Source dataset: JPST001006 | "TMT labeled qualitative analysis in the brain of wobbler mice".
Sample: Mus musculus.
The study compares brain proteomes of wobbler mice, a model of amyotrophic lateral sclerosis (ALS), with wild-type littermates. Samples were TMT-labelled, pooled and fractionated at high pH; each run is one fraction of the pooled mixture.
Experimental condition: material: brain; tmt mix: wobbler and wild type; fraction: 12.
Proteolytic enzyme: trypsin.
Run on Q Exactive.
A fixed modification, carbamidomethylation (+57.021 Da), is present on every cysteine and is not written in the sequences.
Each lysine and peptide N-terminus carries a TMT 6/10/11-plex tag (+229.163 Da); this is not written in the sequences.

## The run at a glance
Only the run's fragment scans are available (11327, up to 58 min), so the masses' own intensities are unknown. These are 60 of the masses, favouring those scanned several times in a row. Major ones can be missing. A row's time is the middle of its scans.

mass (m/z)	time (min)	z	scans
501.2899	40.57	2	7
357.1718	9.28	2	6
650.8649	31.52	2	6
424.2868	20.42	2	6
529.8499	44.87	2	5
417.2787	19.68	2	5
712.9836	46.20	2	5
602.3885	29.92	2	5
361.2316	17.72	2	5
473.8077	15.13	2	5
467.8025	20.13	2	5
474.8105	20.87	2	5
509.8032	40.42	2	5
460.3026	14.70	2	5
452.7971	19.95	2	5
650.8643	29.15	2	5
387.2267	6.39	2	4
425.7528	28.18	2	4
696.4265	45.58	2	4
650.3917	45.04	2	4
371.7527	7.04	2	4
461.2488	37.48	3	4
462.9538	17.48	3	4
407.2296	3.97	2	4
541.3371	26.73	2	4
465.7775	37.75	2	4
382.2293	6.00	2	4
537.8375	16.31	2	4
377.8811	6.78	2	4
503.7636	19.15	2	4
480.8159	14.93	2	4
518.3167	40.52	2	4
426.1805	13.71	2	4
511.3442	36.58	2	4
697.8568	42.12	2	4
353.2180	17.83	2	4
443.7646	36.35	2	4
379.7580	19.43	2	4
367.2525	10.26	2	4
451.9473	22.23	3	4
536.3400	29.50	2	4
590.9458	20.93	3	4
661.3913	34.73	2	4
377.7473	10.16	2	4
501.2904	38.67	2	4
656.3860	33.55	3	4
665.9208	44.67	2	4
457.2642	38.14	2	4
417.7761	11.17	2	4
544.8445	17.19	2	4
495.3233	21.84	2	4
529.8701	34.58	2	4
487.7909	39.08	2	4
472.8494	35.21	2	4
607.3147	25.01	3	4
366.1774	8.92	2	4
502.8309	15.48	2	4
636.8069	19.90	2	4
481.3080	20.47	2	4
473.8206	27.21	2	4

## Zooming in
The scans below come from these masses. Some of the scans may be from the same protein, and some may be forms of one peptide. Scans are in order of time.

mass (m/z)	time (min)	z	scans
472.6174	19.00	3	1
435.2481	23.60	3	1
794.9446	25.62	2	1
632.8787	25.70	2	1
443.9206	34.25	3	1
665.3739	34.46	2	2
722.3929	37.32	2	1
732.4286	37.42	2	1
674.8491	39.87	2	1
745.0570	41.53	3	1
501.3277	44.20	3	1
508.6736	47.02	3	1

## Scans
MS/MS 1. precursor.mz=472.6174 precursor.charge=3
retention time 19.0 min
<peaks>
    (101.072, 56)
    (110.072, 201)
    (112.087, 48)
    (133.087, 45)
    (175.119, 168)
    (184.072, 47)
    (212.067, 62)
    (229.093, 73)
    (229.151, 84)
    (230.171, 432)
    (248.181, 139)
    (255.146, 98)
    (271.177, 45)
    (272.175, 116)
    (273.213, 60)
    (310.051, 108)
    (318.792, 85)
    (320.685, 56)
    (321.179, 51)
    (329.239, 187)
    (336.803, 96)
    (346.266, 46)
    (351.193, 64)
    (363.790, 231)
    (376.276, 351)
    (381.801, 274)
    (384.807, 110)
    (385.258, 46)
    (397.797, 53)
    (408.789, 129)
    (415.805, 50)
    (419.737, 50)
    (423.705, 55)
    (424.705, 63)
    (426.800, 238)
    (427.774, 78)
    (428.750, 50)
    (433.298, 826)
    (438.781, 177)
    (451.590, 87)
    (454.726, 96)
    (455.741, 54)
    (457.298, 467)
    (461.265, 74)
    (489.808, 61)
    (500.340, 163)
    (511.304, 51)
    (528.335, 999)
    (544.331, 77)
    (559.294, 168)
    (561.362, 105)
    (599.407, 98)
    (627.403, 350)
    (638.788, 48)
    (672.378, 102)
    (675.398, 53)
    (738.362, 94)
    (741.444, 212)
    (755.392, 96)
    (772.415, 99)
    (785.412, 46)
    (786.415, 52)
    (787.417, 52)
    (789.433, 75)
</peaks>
Proposed peptide: VQAVNNQGK, confident, 99%
Source protein: Neural cell adhesion molecule L1 (L1cam, P11627)
Labelled peaks: Q immonium 101.072; int NN 229.093; whole tag 230.171; b1 329.239; y1 376.276; y2 433.298; b2 457.298; a3 500.340; b3-NH3 511.304; b3 528.335; y3-NH3 544.331; y3 561.362; a4 599.407; b4 627.403; y4 675.398; b5 741.444; y5-NH3 772.415; y5 789.433

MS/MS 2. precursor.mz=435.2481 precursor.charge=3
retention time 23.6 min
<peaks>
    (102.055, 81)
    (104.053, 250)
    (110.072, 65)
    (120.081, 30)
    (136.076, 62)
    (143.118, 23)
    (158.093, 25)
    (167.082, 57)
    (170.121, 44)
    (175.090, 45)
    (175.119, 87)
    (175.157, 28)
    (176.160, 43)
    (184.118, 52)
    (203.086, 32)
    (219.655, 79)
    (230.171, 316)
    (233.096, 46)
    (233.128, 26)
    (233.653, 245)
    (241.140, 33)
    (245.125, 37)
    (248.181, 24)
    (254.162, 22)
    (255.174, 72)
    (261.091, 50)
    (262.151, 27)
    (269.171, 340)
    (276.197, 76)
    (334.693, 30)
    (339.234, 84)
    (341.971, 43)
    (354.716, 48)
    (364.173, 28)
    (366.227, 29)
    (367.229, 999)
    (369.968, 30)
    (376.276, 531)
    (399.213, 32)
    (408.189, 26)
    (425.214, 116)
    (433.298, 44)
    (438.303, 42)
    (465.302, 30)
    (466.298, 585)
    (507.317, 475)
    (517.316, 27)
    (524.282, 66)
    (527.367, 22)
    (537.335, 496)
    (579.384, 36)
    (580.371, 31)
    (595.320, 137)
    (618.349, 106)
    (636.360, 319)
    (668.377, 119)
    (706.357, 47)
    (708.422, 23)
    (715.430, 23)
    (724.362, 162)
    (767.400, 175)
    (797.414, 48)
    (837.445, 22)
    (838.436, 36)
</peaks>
Proposed peptide: HVAMEMK, confident, 99%
Source protein: Adenylate cyclase type 5 (Adcy5, P84309) (or a close relative)
Labelled peaks: E immonium 102.055; M immonium 104.053; H immonium 110.072; int AM-CO 175.090; b1++ 184.118; int AM 203.086; whole tag 230.171; int ME-CO 233.096; b2++ 233.653; y2++ 254.162; int ME 261.091; b3++ 269.171; b4++ 334.693; a1 339.234; b1 367.229; y1 376.276; b5++ 399.213; a2 438.303; b2 466.298; y2 507.317; b3 537.335; y3-H2O 618.349; y3 636.360; b4 668.377; y4 767.400; b5 797.414; y5 838.436

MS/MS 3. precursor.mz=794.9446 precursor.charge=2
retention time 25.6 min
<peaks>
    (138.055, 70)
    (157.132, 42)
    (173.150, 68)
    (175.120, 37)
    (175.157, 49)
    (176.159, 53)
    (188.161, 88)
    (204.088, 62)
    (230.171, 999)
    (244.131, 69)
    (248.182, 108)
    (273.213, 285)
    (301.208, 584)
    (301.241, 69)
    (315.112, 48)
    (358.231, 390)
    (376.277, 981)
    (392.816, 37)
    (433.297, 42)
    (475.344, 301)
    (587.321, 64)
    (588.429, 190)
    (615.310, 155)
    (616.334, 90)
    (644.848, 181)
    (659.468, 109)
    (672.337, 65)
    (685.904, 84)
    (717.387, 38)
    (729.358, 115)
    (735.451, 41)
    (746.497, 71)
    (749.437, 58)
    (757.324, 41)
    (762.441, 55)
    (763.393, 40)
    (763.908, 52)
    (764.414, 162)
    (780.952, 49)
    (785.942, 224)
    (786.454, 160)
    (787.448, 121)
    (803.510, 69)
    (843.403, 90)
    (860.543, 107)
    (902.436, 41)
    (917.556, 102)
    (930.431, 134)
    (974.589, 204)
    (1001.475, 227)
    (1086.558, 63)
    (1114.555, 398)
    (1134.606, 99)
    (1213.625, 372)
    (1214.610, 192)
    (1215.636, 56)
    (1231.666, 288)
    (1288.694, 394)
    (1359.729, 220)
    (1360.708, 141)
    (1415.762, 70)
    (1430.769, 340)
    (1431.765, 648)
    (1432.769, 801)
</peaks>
Proposed peptide: AGPCGGGGSALVK, confident, 99%
Source protein: Calcium/calmodulin-dependent protein kinase kinase 2 (Camkk2, Q8C078)
Labelled peaks: whole tag 230.171; a1 273.213; b1 301.208; int GPC 315.112; b2 358.231; y1 376.277; y2 475.344; a4 587.321; y3 588.429; b4 615.310; y11++ 616.334; y12++ 644.848; y4 659.468; b5 672.337; b6 729.358; y5 746.497; prec-H2O++ 785.942; y6 803.510; b8 843.403; y7 860.543; a9 902.436; y8 917.556; b9 930.431; y9 974.589; b10 1001.475; a11 1086.558; b11 1114.555; y10 1134.606; b12 1213.625; y11 1231.666; y12 1288.694

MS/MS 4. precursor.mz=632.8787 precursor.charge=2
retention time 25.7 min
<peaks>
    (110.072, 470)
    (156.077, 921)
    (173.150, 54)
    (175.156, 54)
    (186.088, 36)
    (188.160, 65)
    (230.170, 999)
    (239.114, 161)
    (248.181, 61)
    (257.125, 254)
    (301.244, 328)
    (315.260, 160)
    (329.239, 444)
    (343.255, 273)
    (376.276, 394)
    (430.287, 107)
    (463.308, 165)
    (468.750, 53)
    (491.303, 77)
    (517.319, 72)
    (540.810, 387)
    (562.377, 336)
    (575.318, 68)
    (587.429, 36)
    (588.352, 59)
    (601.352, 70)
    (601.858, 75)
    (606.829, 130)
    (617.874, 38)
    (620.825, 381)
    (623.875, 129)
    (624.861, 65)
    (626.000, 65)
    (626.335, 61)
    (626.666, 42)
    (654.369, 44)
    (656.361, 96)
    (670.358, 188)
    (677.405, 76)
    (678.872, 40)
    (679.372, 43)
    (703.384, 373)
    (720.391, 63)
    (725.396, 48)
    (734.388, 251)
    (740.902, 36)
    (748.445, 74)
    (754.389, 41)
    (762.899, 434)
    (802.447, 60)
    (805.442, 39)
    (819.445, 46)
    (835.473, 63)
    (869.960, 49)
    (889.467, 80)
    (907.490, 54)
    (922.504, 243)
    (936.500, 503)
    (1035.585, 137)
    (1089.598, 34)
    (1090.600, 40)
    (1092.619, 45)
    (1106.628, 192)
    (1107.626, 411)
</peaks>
Proposed peptide: LSSADVSK, confident, 99%
Source protein: Syntaxin-binding protein 5-like (Stxbp5l, Q5DQR4)
Labelled peaks: whole tag 230.170; a1 315.260; b1 343.255; y1 376.276; b2 430.287; y2 463.308; b3 517.319; y3 562.377; b4 588.352; prec-H2O++ 623.875; y4 677.405; b5 703.384; y5 748.445; b6 802.447; y6 835.473; y7 922.504

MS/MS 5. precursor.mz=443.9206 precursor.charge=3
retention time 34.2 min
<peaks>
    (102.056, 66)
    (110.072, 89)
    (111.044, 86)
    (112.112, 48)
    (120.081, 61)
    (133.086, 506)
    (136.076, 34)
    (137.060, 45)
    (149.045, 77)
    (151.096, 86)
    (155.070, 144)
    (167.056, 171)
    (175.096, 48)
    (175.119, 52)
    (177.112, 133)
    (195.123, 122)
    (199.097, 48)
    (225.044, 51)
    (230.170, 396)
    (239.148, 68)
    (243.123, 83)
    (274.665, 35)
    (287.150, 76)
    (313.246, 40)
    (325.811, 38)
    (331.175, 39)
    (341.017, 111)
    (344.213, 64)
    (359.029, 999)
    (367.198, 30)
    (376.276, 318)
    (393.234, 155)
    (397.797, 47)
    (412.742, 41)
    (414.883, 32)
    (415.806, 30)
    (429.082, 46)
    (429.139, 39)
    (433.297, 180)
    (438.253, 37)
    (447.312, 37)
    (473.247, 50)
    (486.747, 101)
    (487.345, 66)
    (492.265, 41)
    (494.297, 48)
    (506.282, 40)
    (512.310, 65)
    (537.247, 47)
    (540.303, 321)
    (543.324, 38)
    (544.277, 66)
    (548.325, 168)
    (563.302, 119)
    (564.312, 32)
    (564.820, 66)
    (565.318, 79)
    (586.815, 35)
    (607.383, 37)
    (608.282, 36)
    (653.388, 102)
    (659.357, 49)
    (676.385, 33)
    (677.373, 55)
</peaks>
Proposed peptide: YFIEDGK, fairly confident, 95% / YFLEDGK, doubtful, 5%
These differ only by I and L, which have the same mass.
Source protein: Neural cell adhesion molecule L1 (L1cam, P11627)
Labelled peaks, assuming the first: E immonium 102.056; F immonium 120.081; Y immonium 136.076; whole tag 230.170; y3++ 274.665; y1 376.276; b1 393.234; y2 433.297; a2 512.310; b2 540.303; y3 548.325; b3 653.388; y4-H2O 659.357; y4 677.373

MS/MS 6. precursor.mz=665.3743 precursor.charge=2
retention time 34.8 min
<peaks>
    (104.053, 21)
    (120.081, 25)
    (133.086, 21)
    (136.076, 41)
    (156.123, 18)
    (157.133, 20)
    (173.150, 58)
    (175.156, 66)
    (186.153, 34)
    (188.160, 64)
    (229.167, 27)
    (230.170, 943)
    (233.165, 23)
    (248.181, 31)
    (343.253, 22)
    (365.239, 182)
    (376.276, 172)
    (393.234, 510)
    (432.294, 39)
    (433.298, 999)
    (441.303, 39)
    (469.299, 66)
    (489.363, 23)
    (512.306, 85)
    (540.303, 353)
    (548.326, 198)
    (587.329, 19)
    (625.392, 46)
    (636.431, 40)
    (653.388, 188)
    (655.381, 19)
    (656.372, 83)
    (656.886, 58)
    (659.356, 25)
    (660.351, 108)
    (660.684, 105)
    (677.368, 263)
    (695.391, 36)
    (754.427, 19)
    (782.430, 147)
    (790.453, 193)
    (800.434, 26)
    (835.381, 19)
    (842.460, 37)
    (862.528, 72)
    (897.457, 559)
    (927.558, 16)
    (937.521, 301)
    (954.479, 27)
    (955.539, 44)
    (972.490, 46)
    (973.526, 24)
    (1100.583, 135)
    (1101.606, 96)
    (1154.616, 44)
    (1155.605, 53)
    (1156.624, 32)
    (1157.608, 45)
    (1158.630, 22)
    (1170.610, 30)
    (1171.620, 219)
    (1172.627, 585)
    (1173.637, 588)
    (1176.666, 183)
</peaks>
Same neutral mass as scan 5, in a different charge state. Recurring here: that scan's b1, b2, b3, y1, y2, y3 and y4.
Proposed peptide: YFIEDGK, fairly confident, 95% / YFLEDGK, doubtful, 5%
These differ only by I and L, which have the same mass.
Source protein: Neural cell adhesion molecule L1 (L1cam, P11627)
Labelled peaks, assuming the first: F immonium 120.081; Y immonium 136.076; whole tag 230.170; a1 365.239; y1 376.276; b1 393.234; y2 433.298; a2 512.306; b2 540.303; y3 548.326; a3 625.392; b3 653.388; prec-H2O++ 656.372; y4-H2O 659.356; y4 677.368; b4 782.430; y5 790.453; b5 897.457; y6 937.521; b6 954.479

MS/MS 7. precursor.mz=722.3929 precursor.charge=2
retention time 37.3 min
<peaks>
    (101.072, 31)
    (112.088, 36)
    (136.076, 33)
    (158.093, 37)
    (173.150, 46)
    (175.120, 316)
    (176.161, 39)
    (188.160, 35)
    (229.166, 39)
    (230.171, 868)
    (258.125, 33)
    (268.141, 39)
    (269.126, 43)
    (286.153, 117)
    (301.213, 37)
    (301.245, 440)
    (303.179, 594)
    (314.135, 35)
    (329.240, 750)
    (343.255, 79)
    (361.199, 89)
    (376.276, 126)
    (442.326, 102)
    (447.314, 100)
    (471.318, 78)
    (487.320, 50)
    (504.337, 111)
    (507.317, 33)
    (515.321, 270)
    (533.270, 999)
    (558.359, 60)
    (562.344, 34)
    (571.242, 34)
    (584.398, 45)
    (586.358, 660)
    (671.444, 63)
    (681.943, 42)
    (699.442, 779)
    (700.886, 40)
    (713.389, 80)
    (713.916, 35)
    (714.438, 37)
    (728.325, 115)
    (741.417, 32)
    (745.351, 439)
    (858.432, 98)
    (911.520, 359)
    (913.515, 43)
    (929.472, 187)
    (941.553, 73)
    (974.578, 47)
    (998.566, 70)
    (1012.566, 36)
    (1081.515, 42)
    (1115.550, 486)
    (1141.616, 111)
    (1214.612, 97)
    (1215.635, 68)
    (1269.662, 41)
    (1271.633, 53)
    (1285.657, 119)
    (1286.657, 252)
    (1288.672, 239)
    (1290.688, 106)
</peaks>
Proposed peptide: VWAIPDTEQR, confident, 99%
Source protein: Exocyst complex component 7 (Exoc7, O35250)
Labelled peaks: Q immonium 101.072; R-NH3 immonium 112.088; y1-NH3 158.093; y1 175.120; whole tag 230.171; int WA 258.125; y2-NH3 286.153; a1 301.245; y2 303.179; int PDT 314.135; b1 329.240; a2 487.320; b2 515.321; y4 533.270; a3 558.359; int PDTEQ 571.242; b3 586.358; a4 671.444; b4 699.442; prec-H2O++ 713.389; y6-NH3 728.325; y6 745.351; y7 858.432; b6 911.520; y8 929.472; b7 1012.566; y9 1115.550; b8 1141.616; b9 1269.662

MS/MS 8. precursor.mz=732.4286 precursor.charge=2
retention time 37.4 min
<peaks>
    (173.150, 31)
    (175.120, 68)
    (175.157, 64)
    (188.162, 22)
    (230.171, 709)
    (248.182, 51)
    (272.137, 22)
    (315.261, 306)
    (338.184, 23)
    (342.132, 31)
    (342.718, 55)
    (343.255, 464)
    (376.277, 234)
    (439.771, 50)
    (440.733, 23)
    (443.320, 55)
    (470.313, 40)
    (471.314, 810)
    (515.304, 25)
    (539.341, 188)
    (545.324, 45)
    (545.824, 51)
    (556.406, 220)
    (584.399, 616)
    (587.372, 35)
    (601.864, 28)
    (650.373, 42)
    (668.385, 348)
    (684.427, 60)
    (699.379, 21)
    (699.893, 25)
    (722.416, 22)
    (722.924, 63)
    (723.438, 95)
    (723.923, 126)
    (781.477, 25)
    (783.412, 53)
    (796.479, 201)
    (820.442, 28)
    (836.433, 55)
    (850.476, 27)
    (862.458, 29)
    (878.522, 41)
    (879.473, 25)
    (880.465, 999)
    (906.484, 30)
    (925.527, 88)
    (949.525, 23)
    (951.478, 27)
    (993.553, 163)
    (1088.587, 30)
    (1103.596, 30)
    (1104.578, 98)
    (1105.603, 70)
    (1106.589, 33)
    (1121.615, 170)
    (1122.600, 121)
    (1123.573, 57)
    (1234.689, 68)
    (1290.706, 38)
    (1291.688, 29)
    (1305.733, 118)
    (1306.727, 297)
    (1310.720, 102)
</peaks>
Proposed peptide: IQIPDEYK, confident, 99%
Source protein: Neural cell adhesion molecule L1 (L1cam, P11627)
Labelled peaks: whole tag 230.171; a1 315.261; int PDE 342.132; b1 343.255; y1 376.277; y5++ 440.733; a2 443.320; b2 471.314; y2 539.341; a3 556.406; b3 584.399; y3-H2O 650.373; y3 668.385; prec-NH3++ 723.923; y4 783.412; b5 796.479; y5-H2O 862.458; y5 880.465; b6 925.527; y6 993.553; b7 1088.587; y7-H2O 1103.596; y7-NH3 1104.578; y7 1121.615

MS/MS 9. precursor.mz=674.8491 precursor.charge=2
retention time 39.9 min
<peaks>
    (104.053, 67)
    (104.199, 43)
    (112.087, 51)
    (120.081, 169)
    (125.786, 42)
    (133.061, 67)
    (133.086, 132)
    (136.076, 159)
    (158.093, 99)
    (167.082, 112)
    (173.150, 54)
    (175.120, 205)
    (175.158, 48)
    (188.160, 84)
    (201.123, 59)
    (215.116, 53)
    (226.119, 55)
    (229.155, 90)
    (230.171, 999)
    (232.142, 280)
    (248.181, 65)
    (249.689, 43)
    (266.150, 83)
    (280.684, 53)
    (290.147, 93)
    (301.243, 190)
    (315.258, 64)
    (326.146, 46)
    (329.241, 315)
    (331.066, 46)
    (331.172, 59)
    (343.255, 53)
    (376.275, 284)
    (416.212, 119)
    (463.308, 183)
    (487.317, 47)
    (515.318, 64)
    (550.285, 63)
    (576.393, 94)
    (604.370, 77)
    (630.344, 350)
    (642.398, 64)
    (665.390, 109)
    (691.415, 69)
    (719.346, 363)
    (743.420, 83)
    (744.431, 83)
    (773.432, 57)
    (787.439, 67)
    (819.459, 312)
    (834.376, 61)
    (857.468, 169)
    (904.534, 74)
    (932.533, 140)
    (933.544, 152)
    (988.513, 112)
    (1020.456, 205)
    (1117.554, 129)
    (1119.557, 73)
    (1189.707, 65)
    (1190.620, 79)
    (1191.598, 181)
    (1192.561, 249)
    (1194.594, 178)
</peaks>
Proposed peptide: VWDLNMEGR, confident, 99%
Source protein: Serine/threonine-protein phosphatase 2A 55 kDa regulatory subunit B delta isoform (Ppp2r2d, Q925E7)
Labelled peaks: M immonium 104.053; R-NH3 immonium 112.087; y1-NH3 158.093; y1 175.120; y2-NH3 215.116; whole tag 230.171; y2 232.142; a1 301.243; b1 329.241; a2 487.317; b2 515.318; b3 630.344; y6 719.346; b4 743.420; y7 834.376; b5 857.468; b6 988.513; y8 1020.456; b7 1117.554

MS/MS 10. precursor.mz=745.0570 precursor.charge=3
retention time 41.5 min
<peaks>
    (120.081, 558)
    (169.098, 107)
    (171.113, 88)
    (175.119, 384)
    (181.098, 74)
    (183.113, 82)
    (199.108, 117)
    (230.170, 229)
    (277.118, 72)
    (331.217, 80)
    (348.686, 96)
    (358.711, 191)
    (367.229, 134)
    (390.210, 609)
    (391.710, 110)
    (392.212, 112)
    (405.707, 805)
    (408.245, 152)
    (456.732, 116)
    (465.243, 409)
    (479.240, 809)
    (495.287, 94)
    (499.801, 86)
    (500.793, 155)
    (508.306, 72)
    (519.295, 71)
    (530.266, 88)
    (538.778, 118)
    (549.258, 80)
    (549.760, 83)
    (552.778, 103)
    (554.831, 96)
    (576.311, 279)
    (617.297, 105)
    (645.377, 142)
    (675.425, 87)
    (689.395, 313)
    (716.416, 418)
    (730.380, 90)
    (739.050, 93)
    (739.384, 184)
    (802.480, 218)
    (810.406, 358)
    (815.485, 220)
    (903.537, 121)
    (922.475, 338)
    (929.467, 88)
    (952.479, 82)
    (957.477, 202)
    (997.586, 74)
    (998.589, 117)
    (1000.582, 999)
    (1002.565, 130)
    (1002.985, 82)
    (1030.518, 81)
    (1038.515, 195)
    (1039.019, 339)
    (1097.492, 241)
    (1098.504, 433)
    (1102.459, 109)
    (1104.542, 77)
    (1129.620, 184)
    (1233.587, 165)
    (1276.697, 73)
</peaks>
Proposed peptide: HQSGGNFFEPTLLSNVTR, confident, 99%
Source protein: Succinate-semialdehyde dehydrogenase, mitochondrial (Aldh5a1, Q8BWF0)
Labelled peaks: F immonium 120.081; int PT-CO 171.113; y1 175.119; int PT-H2O 181.098; int PT 199.108; whole tag 230.170; int FE 277.118; b5++ 348.686; b1 367.229; b6++ 405.707; b7++ 479.240; b2 495.287; y9++ 500.793; b8++ 552.778; y5 576.311; b9++ 617.297; y6 689.395; prec-H2O+++ 739.050; prec-NH3+++ 739.384; y7 802.480; b6 810.406; b7 957.477; y9 1000.582; b8 1104.542; y10 1129.620; b9 1233.587; y11 1276.697

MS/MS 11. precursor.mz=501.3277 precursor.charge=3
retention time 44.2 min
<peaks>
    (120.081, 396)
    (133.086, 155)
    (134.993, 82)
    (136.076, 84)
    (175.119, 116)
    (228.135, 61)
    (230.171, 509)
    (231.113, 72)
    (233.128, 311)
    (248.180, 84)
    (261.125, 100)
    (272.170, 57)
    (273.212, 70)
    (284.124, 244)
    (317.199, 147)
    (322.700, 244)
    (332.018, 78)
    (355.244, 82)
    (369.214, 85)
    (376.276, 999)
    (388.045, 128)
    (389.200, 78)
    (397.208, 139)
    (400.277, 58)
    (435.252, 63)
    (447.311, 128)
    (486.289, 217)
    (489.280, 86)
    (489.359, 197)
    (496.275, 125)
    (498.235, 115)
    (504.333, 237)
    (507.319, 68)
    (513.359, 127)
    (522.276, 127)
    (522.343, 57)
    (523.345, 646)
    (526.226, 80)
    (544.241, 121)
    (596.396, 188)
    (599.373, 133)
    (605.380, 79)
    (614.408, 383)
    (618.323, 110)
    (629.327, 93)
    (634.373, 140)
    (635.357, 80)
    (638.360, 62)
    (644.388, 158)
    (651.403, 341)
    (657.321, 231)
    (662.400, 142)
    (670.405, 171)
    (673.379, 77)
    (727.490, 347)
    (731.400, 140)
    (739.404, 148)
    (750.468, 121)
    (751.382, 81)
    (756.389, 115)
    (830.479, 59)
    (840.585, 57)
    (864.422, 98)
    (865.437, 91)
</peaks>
Proposed peptide: IGITILGTGAK, confident, 99%
Source protein: Acetoacetyl-CoA synthetase (Aacs, Q9D2R0)
Labelled peaks: whole tag 230.171; y5-H2O++ 322.700; y1 376.276; b2 400.277; y2 447.311; y3 504.333; b3 513.359; b4-H2O 596.396; y4 605.380; b4 614.408; y5-H2O 644.388; y5 662.400; b5 727.490; b6 840.585

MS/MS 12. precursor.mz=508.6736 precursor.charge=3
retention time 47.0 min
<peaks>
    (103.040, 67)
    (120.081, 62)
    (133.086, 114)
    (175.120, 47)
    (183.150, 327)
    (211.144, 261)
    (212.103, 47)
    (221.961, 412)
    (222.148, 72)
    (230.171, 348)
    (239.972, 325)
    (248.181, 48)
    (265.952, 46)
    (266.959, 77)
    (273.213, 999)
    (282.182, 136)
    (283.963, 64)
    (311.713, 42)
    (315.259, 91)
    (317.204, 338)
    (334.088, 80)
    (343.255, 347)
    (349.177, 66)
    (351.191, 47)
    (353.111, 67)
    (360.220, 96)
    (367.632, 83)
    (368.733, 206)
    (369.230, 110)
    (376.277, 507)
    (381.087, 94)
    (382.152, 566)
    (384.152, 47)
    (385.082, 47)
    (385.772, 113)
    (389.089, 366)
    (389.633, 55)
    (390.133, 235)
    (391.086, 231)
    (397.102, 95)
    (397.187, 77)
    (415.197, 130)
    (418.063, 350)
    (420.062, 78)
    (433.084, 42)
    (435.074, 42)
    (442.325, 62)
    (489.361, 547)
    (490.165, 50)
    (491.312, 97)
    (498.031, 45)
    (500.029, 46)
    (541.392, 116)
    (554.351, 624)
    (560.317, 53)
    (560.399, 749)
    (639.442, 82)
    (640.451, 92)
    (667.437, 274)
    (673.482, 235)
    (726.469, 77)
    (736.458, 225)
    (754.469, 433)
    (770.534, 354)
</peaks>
Proposed peptide: LPNLSPLAIK, fairly confident, 90%
Source protein: Small G protein signaling modulator 1 (Sgsm1, B2RQR5)
Labelled peaks: whole tag 230.171; int PLA 282.182; a1 315.259; b1 343.255; y1 376.277; y5++ 385.772; y2 489.361; b3 554.351; y3 560.399; a4 639.442; b4 667.437; y4 673.482; a5 726.469; b5-H2O 736.458; b5 754.469; y5 770.534

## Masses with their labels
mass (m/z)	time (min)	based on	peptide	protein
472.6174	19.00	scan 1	VQAVNNQGK	L1cam
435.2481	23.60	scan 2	HVAMEMK	Adcy5 (or a close relative)
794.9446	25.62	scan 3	AGPCGGGGSALVK	Camkk2
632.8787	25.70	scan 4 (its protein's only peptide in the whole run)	LSSADVSK	Stxbp5l (rests on one peptide)
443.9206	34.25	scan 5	YFIEDGK	L1cam
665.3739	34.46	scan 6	YFIEDGK	L1cam
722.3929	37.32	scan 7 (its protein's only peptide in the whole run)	VWAIPDTEQR	Exoc7 (rests on one peptide)
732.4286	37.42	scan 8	IQIPDEYK	L1cam
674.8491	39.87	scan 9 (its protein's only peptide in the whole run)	VWDLNMEGR	Ppp2r2d (rests on one peptide)
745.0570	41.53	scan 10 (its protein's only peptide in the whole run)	HQSGGNFFEPTLLSNVTR	Aldh5a1 (rests on one peptide)
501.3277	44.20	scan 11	IGITILGTGAK	Aacs
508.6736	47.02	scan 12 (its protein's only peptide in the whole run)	LPNLSPLAIK	Sgsm1 (rests on one peptide)

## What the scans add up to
- Scans 1, 5, 6 and 8: 3 peptides of Neural cell adhesion molecule L1 (L1cam, P11627). These scans cover residues 20-27, 568-574 and 787-795 of its 1260 residues.